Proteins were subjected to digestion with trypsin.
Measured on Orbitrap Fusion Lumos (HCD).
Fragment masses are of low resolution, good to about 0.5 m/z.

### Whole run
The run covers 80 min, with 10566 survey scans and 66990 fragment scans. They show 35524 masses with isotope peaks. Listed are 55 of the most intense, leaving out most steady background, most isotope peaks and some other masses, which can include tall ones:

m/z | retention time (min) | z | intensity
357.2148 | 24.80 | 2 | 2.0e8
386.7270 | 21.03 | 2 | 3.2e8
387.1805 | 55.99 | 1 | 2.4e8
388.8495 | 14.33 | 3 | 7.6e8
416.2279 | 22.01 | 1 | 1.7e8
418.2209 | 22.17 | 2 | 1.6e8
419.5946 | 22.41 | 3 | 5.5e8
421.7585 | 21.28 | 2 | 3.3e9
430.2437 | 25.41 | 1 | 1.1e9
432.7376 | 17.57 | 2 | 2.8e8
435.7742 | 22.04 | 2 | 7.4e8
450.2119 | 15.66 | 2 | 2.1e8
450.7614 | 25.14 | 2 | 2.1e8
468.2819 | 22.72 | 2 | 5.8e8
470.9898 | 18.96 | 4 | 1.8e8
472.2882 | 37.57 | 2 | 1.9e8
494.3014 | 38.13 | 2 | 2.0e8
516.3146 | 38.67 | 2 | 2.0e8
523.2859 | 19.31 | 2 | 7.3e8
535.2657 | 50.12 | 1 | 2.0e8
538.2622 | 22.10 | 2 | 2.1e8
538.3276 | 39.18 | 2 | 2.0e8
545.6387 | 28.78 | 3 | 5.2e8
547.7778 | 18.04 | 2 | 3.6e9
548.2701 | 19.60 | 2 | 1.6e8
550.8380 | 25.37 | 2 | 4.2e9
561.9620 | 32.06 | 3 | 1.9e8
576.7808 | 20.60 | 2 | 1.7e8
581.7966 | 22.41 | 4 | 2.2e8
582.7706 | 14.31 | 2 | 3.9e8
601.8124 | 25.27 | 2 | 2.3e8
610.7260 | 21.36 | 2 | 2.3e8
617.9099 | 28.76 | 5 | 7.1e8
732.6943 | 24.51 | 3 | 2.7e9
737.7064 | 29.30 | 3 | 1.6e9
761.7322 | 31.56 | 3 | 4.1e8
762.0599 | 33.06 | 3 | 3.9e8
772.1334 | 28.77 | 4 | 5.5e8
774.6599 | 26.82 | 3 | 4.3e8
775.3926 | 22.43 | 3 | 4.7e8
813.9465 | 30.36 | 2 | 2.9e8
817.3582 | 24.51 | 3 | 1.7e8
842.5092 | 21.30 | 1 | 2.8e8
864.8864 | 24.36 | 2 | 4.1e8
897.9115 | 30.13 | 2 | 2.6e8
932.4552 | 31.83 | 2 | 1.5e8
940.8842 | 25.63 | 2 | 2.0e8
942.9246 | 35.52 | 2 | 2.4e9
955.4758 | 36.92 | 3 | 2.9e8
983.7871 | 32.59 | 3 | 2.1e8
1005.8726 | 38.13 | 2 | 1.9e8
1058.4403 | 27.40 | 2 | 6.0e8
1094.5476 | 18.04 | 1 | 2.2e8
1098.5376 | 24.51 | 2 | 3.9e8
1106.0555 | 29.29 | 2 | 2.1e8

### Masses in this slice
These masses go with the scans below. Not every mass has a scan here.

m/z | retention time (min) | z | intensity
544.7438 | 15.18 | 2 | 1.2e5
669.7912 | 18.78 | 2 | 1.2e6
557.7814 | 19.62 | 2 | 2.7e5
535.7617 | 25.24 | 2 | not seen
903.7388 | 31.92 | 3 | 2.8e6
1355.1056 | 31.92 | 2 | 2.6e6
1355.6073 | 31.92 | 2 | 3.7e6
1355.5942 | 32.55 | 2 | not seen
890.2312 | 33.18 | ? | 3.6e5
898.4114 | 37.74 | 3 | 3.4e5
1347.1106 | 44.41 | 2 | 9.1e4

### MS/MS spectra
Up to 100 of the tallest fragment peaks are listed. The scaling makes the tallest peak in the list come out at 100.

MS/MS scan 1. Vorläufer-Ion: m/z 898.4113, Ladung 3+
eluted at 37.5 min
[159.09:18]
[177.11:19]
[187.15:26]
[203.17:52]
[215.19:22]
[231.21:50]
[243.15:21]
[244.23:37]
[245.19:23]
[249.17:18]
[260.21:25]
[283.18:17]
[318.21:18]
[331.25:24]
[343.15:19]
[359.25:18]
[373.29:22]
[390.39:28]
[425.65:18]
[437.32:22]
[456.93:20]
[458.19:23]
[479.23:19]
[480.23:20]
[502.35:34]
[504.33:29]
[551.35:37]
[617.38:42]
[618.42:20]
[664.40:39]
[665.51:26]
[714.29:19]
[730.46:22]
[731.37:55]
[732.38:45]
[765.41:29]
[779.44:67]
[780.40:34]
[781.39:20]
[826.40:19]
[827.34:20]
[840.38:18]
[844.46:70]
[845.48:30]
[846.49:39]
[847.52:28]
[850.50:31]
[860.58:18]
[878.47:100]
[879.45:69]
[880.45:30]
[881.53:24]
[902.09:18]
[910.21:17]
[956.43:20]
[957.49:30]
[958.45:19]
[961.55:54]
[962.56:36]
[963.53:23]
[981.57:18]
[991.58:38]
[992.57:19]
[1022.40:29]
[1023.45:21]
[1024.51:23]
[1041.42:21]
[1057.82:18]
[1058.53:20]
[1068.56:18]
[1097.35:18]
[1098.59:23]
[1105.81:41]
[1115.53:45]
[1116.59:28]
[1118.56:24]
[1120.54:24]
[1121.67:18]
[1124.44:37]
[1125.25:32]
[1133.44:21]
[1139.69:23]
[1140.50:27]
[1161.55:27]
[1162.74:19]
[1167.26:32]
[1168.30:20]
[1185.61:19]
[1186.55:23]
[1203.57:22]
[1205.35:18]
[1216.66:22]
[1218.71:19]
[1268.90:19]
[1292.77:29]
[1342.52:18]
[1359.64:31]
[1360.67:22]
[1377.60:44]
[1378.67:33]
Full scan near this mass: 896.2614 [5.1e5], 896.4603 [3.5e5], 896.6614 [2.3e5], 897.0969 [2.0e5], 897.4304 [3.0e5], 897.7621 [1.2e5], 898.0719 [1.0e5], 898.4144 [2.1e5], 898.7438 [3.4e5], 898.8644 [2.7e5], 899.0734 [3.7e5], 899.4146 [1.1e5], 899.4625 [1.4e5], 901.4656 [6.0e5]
Proposed peptides:
* MVFTSSADGGSYIC[Carboxymethyl]TGTLLNN[Deamidated]GNSPK - probable, 95%
Marked peaks: a(2) = 203.17, b(2) = 231.21, y(2) = 244.23, y(3) = 331.25, y(5) = 502.35, y(6) = 617.38, y(6) M+1 = 618.42, b(14)-H2O 2+ = 730.46, y(7) = 731.37, y(15) 2+ or y(8)-NH3 = 827.34, y(8) = 844.46, y(8) M+1 = 845.48, y(9) = 957.49, y(9) M+1 = 958.45, y(10) = 1058.53, y(11)-NH3 = 1098.59, y(11) = 1115.53, y(11) M+1 = 1116.59, b(12) = 1203.57, y(12) = 1216.66, y(13) = 1377.60, y(13) M+1 = 1378.67

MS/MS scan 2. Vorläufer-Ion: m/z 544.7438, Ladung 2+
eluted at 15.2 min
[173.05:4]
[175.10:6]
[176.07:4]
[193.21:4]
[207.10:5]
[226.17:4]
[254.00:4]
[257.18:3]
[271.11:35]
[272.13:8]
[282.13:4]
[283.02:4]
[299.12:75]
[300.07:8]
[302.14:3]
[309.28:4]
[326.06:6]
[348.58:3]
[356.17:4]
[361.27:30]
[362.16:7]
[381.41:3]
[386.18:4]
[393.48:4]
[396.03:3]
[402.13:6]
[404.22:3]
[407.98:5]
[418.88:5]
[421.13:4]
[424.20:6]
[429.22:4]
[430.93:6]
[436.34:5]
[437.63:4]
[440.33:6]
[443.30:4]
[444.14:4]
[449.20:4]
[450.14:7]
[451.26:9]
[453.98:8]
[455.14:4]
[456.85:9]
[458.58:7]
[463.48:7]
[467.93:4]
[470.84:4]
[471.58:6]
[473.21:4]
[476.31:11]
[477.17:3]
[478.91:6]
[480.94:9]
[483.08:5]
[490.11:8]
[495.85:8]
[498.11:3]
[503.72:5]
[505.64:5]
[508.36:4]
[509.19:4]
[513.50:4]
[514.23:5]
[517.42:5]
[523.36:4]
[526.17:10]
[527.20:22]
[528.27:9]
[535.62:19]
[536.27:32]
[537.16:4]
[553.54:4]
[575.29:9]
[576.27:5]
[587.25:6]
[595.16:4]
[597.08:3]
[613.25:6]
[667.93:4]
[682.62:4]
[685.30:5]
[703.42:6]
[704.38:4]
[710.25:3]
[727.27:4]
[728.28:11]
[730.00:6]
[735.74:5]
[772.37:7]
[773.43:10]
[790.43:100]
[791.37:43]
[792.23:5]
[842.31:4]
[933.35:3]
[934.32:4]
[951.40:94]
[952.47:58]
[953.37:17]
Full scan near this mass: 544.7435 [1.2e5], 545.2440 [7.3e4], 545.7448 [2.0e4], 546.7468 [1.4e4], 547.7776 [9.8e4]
Proposed peptides:
* HC[Carboxymethyl]SQVDSVR - confident, 99%
Marked peaks: y(1) = 175.10, y(2)-NH3 = 257.18, a(2) = 271.11, b(2) = 299.12, y(3) = 361.27, y(3) M+1 = 362.16, b(3) = 386.18, y(4) = 476.31, y(4) M+1 = 477.17, b(4) = 514.23, precursor-H2O 2+ = 535.62, y(5) = 575.29, b(5) = 613.25, y(6) = 703.42, b(6)-H2O = 710.25, b(6) = 728.28, y(7)-H2O = 772.37, y(7)-NH3 = 773.43, y(7) = 790.43, y(7) M+1 = 791.37, y(8) = 951.40, y(8) M+1 = 952.47

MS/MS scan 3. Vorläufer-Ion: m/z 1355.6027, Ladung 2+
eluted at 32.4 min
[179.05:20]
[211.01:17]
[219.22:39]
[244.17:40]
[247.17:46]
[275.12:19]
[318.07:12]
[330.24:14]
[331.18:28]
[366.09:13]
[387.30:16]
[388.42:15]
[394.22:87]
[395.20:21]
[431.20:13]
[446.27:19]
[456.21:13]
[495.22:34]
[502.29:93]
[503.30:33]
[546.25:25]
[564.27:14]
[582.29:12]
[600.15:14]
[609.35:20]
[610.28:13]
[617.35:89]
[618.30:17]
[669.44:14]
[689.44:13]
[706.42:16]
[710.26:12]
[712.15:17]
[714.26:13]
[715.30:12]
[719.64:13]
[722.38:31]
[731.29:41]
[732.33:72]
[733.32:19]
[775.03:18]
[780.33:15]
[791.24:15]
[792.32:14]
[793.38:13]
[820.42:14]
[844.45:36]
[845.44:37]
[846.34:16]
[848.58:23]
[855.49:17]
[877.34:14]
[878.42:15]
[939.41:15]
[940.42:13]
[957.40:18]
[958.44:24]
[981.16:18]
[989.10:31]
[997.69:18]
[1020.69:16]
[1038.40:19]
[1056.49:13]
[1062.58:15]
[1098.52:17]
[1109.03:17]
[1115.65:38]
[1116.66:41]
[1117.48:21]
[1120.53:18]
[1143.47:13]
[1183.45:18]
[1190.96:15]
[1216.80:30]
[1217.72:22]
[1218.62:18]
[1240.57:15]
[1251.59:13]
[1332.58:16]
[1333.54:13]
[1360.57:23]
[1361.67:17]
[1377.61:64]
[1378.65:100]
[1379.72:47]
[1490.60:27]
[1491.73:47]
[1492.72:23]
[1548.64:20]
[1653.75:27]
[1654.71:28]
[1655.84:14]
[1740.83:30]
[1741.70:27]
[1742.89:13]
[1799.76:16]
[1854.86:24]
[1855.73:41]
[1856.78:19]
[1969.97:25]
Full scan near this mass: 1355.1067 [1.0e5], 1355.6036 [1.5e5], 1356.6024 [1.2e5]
Proposed peptides:
* M[Oxidation]VFTSSADGGSYIC[Carboxymethyl]TGTLLN[Deamidated]N[Deamidated]GNSPK - possible, 40%
* M[Oxidation]VFTSSADGGSYIC[Carboxymethyl]TGTLLNN[Deamidated]GN[Deamidated]SPK - unlikely, 30%
* M[Oxidation]VFTSSADGGSYIC[Carboxymethyl]TGTLLN[Deamidated]NGN[Deamidated]SPK - unlikely, 20%
* M[Oxidation]VFTSSADGGSYIC[Carboxymethyl]TGTLLNNGN[Deamidated]SPK isolated at M+1 - unlikely, 10%
Marked peaks (first sequence): a(2) = 219.22, y(2) = 244.17, b(2) = 247.17, y(3) = 331.18, b(3) = 394.22, b(3) M+1 = 395.20, b(4) = 495.22, y(5) = 502.29, y(5) M+1 = 503.30, b(5)-H2O = 564.27, b(5) = 582.29, y(6) = 617.35, y(6) M+1 = 618.30, b(6) = 669.44, b(7)-H2O = 722.38, y(7) = 732.33, y(7) M+1 = 733.32, y(8) = 845.44, y(8) M+1 = 846.34, b(8) = 855.49, y(9) = 958.44, b(11)-H2O = 1038.40, b(11) = 1056.49, y(11)-H2O = 1098.52, y(11) = 1116.66, y(11) M+1 = 1117.48, b(13) = 1332.58, b(13) M+1 = 1333.54, y(13) = 1378.65, y(13) M+1 = 1379.72, y(14) = 1491.73, y(14) M+1 = 1492.72, y(18) = 1855.73, y(18) M+1 = 1856.78

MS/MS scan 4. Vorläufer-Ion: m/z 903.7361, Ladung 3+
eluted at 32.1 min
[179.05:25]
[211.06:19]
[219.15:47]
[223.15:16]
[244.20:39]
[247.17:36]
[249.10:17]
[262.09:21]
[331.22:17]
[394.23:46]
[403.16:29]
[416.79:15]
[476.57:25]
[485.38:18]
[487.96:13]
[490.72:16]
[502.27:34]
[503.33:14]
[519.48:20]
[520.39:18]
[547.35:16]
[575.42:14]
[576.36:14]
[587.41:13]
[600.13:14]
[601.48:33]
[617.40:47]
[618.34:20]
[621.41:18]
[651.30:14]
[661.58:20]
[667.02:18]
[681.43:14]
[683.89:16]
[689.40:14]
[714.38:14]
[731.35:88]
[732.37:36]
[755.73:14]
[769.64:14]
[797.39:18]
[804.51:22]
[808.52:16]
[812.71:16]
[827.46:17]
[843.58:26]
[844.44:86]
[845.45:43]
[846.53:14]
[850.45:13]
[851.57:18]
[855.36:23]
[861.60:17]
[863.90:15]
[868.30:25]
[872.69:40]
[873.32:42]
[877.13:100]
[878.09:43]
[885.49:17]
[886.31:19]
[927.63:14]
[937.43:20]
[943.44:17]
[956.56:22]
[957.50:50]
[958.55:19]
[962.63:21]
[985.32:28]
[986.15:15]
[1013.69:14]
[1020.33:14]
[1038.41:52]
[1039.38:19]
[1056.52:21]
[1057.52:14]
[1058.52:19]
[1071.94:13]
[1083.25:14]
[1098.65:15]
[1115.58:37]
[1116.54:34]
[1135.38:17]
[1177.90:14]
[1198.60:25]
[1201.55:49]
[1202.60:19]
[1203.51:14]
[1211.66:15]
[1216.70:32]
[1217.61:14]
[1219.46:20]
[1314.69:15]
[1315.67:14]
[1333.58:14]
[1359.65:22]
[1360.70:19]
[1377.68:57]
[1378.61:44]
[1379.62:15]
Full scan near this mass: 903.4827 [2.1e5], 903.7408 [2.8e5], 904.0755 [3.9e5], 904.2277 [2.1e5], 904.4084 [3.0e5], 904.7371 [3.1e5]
Compared with scan 1, the neutral mass is about 15.97 Da heavier. Shared peaks include that scan's y(6), y(7), y(8), y(9), y(10), y(11), y(12) and y(13). Moved by the same mass: scan 1's b(2) to 247.17, b(12) to 1219.46.
Proposed peptides:
* M[Oxidation]VFTSSADGGSYIC[Carboxymethyl]TGTLLNN[Deamidated]GNSPK - probable, 85%
* M[Oxidation]VFTSSADGGSYIC[Carboxymethyl]TGTLLNNGN[Deamidated]SPK - unlikely, 10%
The peaks do not settle the modification site.
Marked peaks (first sequence): a(2) = 219.15, y(4) 2+ = 223.15, y(2) = 244.20, b(2) = 247.17, y(3) = 331.22, b(3) = 394.23, y(5) = 502.27, y(5) M+1 = 503.33, y(6) = 617.40, y(6) M+1 = 618.34, b(6)-H2O = 651.30, b(13) 2+ = 667.02, y(13) 2+ = 689.40, y(7)-NH3 = 714.38, y(7) = 731.35, y(7) M+1 = 732.37, y(15) 2+ or y(8)-NH3 = 827.46, y(8) = 844.44, y(8) M+1 = 845.45, b(8) = 855.36, b(17) 2+ = 877.13, y(9) = 957.50, y(9) M+1 = 958.55, b(11) = 1056.52, b(11) M+1 = 1057.52, y(10) = 1058.52, y(11) = 1115.58, y(12)-H2O = 1198.60, b(12)-H2O = 1201.55, b(12)-H2O M+1 = 1202.60, y(12) = 1216.70, y(12) M+1 = 1217.61, b(12) = 1219.46, y(13) = 1377.68, y(13) M+1 = 1378.61

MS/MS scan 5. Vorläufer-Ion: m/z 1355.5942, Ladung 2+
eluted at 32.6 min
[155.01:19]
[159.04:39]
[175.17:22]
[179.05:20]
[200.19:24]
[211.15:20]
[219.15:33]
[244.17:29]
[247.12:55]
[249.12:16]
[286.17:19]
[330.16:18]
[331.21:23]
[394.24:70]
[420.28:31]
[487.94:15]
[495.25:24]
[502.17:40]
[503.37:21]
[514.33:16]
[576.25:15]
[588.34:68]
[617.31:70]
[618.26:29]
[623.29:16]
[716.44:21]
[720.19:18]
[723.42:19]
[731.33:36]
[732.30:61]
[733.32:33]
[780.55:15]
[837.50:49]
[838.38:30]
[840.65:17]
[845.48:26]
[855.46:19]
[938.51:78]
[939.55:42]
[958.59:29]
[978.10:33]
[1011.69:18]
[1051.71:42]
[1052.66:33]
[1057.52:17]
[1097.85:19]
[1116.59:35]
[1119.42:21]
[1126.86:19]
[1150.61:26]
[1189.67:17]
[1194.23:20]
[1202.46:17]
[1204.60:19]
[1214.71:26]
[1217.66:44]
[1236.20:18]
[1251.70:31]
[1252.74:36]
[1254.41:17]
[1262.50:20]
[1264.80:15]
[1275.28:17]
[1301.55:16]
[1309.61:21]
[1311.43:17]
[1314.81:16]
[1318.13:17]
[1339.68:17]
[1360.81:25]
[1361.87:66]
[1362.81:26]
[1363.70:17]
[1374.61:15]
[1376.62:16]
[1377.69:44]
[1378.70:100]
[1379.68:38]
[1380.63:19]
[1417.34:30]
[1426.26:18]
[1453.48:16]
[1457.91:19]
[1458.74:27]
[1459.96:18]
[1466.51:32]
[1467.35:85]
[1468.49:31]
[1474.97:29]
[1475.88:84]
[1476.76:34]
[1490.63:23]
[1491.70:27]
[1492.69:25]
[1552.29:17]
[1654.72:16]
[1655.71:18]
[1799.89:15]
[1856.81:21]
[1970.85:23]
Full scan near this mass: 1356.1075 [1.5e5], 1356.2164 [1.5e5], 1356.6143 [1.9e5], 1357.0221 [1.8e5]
Relative to scan 4, the neutral mass is about 0.99 Da heavier. Shared peaks include that scan's b(2), b(3), b(8), y(2), y(3), y(5) and y(6).
Proposed peptides:
* M[Oxidation]VFTSSADGGSYIC[Carboxymethyl]TGTLLN[Deamidated]N[Deamidated]GNSPK - probable, 85%
* M[Oxidation]VFTSSADGGSYIC[Carboxymethyl]TGTLLNN[Deamidated]GN[Deamidated]SPK - unlikely, 5%
The peaks do not settle the modification site.
Marked peaks (first sequence): a(2) = 219.15, y(2) = 244.17, b(2) = 247.12, y(3) = 331.21, b(3) = 394.24, b(4) = 495.25, y(5) = 502.17, y(6) = 617.31, y(6) M+1 = 618.26, y(7) = 732.30, y(7) M+1 = 733.32, y(8) = 845.48, b(8) = 855.46, y(9) = 958.59, y(11) = 1116.59, y(12) = 1217.66, y(13) = 1378.70, y(13) M+1 = 1379.68, y(14) = 1491.70, y(14) M+1 = 1492.69, y(15) = 1654.72, y(15) M+1 = 1655.71, y(19) = 1970.85

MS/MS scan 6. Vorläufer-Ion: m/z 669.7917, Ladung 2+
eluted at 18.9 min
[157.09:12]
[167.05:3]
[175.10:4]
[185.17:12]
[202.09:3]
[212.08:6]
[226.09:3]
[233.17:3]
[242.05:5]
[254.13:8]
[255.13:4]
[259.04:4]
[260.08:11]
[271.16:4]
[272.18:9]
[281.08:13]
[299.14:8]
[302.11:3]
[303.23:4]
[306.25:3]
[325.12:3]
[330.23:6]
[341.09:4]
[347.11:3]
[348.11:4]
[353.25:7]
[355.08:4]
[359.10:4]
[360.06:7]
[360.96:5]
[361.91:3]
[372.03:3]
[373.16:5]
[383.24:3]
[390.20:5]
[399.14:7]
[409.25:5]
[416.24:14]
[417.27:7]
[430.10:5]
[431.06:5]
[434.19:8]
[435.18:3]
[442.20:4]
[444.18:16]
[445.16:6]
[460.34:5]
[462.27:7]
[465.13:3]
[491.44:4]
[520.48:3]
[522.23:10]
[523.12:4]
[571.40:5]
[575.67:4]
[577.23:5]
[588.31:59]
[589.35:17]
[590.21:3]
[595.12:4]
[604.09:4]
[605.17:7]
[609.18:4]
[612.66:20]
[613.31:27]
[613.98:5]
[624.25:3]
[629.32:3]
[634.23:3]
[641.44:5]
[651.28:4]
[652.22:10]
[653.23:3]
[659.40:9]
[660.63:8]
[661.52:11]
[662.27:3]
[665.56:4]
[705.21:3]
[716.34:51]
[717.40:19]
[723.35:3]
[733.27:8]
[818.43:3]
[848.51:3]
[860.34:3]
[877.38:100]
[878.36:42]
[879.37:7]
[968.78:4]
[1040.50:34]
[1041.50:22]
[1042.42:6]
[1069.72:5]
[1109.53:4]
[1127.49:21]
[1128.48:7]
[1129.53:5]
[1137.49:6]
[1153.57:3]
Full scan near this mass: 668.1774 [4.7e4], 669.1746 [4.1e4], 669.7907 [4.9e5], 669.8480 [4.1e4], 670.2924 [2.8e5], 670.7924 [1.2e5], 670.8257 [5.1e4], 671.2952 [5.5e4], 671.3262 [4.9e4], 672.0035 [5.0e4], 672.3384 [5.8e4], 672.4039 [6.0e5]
Proposed peptides:
* GGPSYC[Carboxymethyl]GAPTSQR - confident, 99%
Marked peaks: y(1)-H2O = 157.09, y(1) = 175.10, b(3) = 212.08, a(4) = 271.16, b(4)-H2O = 281.08, b(4) = 299.14, y(2) = 303.23, y(3)-NH3 = 373.16, y(3) = 390.20, a(5) = 434.19, b(5)-H2O = 444.18, b(5)-H2O M+1 = 445.16, b(5) = 462.27, y(5) = 588.31, y(5) M+1 = 589.35, b(6)-H2O = 605.17, y(11) 2+ = 612.66, a(7) = 652.22, y(6) = 659.40, b(7)-H2O = 662.27, y(7) = 716.34, y(7) M+1 = 717.40, b(8)-H2O = 733.27, y(8)-NH3 = 860.34, y(8) = 877.38, y(8) M+1 = 878.36, y(9) = 1040.50, y(9) M+1 = 1041.50, y(10)-H2O = 1109.53, y(10) = 1127.49, y(10) M+1 = 1128.48

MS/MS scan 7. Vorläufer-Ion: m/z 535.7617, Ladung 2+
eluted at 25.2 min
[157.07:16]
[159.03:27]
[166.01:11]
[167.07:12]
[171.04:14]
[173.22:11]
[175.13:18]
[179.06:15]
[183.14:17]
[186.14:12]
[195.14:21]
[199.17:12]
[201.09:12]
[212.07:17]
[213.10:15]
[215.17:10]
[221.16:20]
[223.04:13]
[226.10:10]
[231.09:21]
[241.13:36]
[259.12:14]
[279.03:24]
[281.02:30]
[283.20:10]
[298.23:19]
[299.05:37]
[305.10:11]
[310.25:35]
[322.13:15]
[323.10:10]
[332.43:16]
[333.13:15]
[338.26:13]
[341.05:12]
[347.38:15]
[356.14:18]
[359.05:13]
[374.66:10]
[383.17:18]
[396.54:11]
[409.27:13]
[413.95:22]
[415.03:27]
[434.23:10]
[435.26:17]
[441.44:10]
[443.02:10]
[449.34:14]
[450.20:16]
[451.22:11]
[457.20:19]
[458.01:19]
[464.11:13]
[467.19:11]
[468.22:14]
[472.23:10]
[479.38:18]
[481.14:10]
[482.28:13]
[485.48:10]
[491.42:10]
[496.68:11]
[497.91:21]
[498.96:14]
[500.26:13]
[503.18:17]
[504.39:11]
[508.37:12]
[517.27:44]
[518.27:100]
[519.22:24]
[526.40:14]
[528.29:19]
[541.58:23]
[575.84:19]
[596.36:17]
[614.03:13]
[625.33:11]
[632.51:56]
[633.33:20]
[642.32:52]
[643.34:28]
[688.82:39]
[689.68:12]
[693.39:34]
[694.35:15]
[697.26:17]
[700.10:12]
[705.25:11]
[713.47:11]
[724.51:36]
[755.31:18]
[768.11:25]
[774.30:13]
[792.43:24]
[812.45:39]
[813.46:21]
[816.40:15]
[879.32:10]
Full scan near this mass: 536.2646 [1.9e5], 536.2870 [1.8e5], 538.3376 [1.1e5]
Proposed peptides:
* EEGLNAFYK - probable, 85%
Marked peaks: a(2) = 231.09, b(2)-H2O = 241.13, b(2) = 259.12, y(2) = 310.25, y(3) = 457.20, y(4) = 528.29, y(5) = 642.32, y(5) M+1 = 643.34, y(6) = 755.31, y(7) = 812.45, y(7) M+1 = 813.46

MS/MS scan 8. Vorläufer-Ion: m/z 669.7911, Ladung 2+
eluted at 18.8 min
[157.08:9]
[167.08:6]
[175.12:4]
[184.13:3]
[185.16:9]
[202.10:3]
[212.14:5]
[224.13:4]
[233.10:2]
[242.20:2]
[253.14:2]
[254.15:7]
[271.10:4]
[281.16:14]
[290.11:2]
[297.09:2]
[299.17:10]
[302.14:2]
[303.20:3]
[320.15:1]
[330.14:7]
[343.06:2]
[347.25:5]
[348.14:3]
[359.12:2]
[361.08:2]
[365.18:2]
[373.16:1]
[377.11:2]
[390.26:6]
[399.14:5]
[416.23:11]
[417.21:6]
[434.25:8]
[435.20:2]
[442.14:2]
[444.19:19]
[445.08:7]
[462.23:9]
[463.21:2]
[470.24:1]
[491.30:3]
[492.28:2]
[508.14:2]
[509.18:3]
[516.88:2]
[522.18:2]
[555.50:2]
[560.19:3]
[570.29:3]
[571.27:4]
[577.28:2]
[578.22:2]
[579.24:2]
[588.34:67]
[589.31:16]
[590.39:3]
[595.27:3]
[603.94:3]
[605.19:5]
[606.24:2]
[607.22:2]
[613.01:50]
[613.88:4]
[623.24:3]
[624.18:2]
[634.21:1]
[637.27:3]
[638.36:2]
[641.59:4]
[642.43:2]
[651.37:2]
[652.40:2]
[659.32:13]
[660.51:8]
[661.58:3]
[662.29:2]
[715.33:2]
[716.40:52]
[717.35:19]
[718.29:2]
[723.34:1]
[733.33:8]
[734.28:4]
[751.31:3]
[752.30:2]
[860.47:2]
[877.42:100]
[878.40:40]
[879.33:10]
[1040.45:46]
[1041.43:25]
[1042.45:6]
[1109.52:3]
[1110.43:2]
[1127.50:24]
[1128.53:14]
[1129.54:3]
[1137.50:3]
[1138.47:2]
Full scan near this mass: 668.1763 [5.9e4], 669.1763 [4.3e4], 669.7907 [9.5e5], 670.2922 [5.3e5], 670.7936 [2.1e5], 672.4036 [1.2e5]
The same precursor as scan 6 and at about the same time. The peaks in common include that scan's y(3), y(5), y(6), y(7), y(8), y(9), y(10) and y(11) 2+.
Proposed peptides:
* GGPSYC[Carboxymethyl]GAPTSQR - confident, 99%
Marked peaks: y(1)-H2O = 157.08, y(1) = 175.12, a(3) = 184.13, b(3) = 212.14, a(4) = 271.10, b(4)-H2O = 281.16, b(4) = 299.17, y(2) = 303.20, y(3) = 390.26, a(5) = 434.25, b(5)-H2O = 444.19, b(5)-H2O M+1 = 445.08, b(5) = 462.23, b(5) M+1 = 463.21, y(4) = 491.30, y(5)-H2O = 570.29, y(5)-NH3 = 571.27, y(5) = 588.34, y(5) M+1 = 589.31, a(6) = 595.27, b(6)-H2O = 605.19, b(6)-H2O M+1 = 606.24, y(11) 2+ = 613.01, b(6) = 623.24, y(6) = 659.32, b(7)-H2O = 662.29, y(7) = 716.40, y(7) M+1 = 717.35, b(8)-H2O = 733.33, b(8)-H2O M+1 = 734.28, b(8) = 751.31, y(8) = 877.42, y(8) M+1 = 878.40, y(9) = 1040.45, y(9) M+1 = 1041.43, y(10)-H2O = 1109.52, y(10) = 1127.50, y(10) M+1 = 1128.53

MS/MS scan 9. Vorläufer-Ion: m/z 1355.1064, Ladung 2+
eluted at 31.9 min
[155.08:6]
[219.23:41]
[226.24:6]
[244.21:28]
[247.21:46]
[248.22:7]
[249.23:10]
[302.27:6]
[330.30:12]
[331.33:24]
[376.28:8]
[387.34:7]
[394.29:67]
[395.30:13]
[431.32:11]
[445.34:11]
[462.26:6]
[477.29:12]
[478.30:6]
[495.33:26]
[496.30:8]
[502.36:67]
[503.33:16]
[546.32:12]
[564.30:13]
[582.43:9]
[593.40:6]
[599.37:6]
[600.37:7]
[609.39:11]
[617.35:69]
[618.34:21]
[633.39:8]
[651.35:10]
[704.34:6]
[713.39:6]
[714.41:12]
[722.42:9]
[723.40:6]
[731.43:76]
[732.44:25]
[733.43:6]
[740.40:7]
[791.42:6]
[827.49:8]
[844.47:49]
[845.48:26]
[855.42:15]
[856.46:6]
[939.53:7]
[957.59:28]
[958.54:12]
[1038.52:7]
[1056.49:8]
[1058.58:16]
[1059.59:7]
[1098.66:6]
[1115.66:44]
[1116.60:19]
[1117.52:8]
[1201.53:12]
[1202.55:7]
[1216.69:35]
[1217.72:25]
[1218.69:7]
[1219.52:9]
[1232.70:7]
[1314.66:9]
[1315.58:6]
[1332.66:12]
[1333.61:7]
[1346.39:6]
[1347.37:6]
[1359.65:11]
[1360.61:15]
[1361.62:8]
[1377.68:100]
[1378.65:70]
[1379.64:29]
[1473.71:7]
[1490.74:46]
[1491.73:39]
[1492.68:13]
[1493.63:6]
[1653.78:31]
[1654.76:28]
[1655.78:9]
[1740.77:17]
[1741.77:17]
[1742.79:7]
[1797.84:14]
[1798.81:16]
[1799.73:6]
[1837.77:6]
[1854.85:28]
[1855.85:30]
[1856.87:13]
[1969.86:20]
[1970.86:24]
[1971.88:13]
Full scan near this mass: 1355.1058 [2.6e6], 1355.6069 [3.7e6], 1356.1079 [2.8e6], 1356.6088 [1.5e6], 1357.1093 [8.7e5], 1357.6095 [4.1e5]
Same neutral mass as scan 4, at another charge and at about the same time. The peaks in common include that scan's y(6), y(7), y(8), y(9), y(10), y(11), y(12) and y(13).
Proposed peptides:
* M[Oxidation]VFTSSADGGSYIC[Carboxymethyl]TGTLLNN[Deamidated]GNSPK - probable, 95%
Marked peaks: a(2) = 219.23, y(2)-H2O = 226.24, y(2) = 244.21, b(2) = 247.21, y(3) = 331.33, b(3)-H2O = 376.28, b(3) = 394.29, b(3) M+1 = 395.30, y(4) = 445.34, b(4)-H2O = 477.29, b(4) = 495.33, b(4) M+1 = 496.30, y(5) = 502.36, y(5) M+1 = 503.33, b(5)-H2O = 564.30, b(5) = 582.43, y(6)-H2O = 599.37, y(6)-NH3 = 600.37, y(6) = 617.35, y(6) M+1 = 618.34, b(6)-H2O = 651.35, y(7)-H2O = 713.39, y(7)-NH3 = 714.41, b(7)-H2O = 722.42, y(7) = 731.43, y(7) M+1 = 732.44, b(7) = 740.40, y(8) = 844.47, y(8) M+1 = 845.48, b(8) = 855.42, b(8) M+1 = 856.46, y(9)-H2O = 939.53, y(9) = 957.59, y(9) M+1 = 958.54, b(11)-H2O = 1038.52, b(11) = 1056.49, y(10) = 1058.58, y(10) M+1 = 1059.59, y(11)-NH3 = 1098.66, y(11) = 1115.66, y(11) M+1 = 1116.60, b(12)-H2O = 1201.53, y(12) = 1216.69, y(12) M+1 = 1217.72, b(12) = 1219.52, b(13)-H2O = 1314.66, b(13)-H2O M+1 = 1315.58, b(13) = 1332.66, b(13) M+1 = 1333.61, precursor-H2O 2+ = 1346.39, y(13)-H2O = 1359.65, y(13)-NH3 = 1360.61, y(13)-NH3 M+1 = 1361.62, y(13) = 1377.68, y(13) M+1 = 1378.65, y(14)-NH3 = 1473.71, y(14) = 1490.74, y(14) M+1 = 1491.73, b(14) = 1493.63, y(15) = 1653.78, y(15) M+1 = 1654.76, y(16) = 1740.77, y(16) M+1 = 1741.77, y(17) = 1797.84, y(17) M+1 = 1798.81, y(18) = 1854.85, y(18) M+1 = 1855.85, y(19) = 1969.86, y(19) M+1 = 1970.86

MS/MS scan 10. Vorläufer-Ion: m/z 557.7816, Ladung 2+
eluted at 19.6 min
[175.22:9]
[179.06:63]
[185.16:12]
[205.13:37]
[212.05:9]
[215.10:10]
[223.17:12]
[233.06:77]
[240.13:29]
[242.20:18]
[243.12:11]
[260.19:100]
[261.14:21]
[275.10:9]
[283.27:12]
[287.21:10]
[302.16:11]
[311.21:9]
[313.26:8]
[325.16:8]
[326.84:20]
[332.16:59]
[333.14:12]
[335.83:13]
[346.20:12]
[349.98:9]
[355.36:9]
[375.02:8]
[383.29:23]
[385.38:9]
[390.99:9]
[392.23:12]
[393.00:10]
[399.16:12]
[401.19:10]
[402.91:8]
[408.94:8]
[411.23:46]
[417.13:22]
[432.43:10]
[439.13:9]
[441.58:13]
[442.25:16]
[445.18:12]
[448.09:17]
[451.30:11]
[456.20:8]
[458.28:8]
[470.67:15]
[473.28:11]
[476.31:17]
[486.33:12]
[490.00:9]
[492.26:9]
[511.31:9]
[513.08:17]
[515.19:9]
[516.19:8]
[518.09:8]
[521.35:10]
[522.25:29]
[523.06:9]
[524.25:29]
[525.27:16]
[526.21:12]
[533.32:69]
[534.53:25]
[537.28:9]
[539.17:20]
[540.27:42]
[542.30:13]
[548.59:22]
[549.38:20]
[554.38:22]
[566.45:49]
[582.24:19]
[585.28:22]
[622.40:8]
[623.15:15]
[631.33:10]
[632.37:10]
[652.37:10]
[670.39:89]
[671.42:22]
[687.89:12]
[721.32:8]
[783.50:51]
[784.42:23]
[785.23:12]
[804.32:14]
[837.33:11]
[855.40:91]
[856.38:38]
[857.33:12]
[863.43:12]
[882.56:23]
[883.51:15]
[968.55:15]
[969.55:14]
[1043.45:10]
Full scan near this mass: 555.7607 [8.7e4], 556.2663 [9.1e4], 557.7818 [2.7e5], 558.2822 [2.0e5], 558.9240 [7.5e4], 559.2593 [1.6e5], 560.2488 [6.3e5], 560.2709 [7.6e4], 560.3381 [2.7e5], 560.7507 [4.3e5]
Proposed peptides:
* AC[Carboxymethyl]VIHGTDLK - confident, 99%
Marked peaks: a(2) = 205.13, b(2)-H2O = 215.10, b(2) = 233.06, y(2)-H2O = 242.20, y(2) = 260.19, b(3) = 332.16, y(6) 2+ = 335.83, b(4) = 445.18, y(4)-H2O = 458.28, y(4) = 476.31, y(5) = 533.32, b(5) = 582.24, y(6)-H2O = 652.37, y(6) = 670.39, y(6) M+1 = 671.42, y(7) = 783.50, y(7) M+1 = 784.42, b(8) = 855.40, b(8) M+1 = 856.38, y(8) = 882.56, y(8) M+1 = 883.51, b(9) = 968.55, y(9) = 1043.45

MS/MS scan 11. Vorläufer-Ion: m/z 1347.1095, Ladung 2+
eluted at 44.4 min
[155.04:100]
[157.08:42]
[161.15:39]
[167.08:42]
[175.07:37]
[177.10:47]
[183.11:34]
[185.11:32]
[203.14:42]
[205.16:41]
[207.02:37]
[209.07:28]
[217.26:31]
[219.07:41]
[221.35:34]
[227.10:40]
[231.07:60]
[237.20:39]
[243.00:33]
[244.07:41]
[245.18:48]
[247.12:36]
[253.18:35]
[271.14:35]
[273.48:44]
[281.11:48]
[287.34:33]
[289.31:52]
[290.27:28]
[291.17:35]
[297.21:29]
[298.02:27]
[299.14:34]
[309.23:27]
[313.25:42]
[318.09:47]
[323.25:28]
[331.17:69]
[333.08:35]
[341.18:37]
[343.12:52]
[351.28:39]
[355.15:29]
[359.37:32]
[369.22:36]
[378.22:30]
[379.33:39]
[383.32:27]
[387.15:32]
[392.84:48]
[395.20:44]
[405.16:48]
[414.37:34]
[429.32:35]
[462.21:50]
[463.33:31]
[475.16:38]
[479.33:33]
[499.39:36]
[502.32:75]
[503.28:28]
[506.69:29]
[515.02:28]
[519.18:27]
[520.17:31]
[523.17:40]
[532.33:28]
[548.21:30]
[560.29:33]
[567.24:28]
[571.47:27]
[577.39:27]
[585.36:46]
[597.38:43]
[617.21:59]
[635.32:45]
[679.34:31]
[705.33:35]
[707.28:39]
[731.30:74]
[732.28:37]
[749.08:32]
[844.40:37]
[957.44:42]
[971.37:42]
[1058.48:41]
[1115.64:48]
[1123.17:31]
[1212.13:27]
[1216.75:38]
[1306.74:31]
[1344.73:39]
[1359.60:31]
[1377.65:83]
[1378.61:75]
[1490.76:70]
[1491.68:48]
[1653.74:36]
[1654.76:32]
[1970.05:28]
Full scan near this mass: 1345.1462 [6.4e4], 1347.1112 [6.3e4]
The same neutral mass as scan 1, at another charge, but 7 min later. Recurring here: that scan's y(6), y(7), y(8), y(9), y(10), y(11), y(12) and y(13).
Proposed peptides:
* MVFTSSADGGSYIC[Carboxymethyl]TGTLLNN[Deamidated]GNSPK - likely, 70%
* MVFTSSADGGSYIC[Carboxymethyl]TGTLLNNGN[Deamidated]SPK - unlikely, 25%
The peaks do not settle the modification site.
Marked peaks (first sequence): a(2) = 203.14, b(2) = 231.07, y(2) = 244.07, y(3) = 331.17, b(3) = 378.22, b(4) = 479.33, y(5) = 502.32, y(5) M+1 = 503.28, b(5)-H2O = 548.21, y(6) = 617.21, b(6)-H2O = 635.32, y(7) = 731.30, y(7) M+1 = 732.28, y(8) = 844.40, y(9) = 957.44, y(10) = 1058.48, y(11) = 1115.64, y(12) = 1216.75, y(13) = 1377.65, y(13) M+1 = 1378.61, y(14) = 1490.76, y(14) M+1 = 1491.68, y(15) = 1653.74, y(15) M+1 = 1654.76, y(19) = 1970.05

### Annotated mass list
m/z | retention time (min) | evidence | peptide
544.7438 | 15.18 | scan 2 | HC[Carboxymethyl]SQVDSVR
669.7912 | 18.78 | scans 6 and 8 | GGPSYC[Carboxymethyl]GAPTSQR
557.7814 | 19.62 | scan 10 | AC[Carboxymethyl]VIHGTDLK
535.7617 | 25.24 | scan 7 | EEGLNAFYK
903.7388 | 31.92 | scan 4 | M[Oxidation]VFTSSADGGSYIC[Carboxymethyl]TGTLLNN[Deamidated]GNSPK (site uncertain)
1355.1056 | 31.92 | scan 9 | M[Oxidation]VFTSSADGGSYIC[Carboxymethyl]TGTLLNN[Deamidated]GNSPK
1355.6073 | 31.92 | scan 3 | M[Oxidation]VFTSSADGGSYIC[Carboxymethyl]TGTLLN[Deamidated]N[Deamidated]GNSPK (modification uncertain)
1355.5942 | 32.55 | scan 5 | M[Oxidation]VFTSSADGGSYIC[Carboxymethyl]TGTLLN[Deamidated]N[Deamidated]GNSPK (site uncertain)
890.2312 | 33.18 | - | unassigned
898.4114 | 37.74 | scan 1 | MVFTSSADGGSYIC[Carboxymethyl]TGTLLNN[Deamidated]GNSPK
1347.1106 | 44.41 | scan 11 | MVFTSSADGGSYIC[Carboxymethyl]TGTLLNN[Deamidated]GNSPK (site uncertain)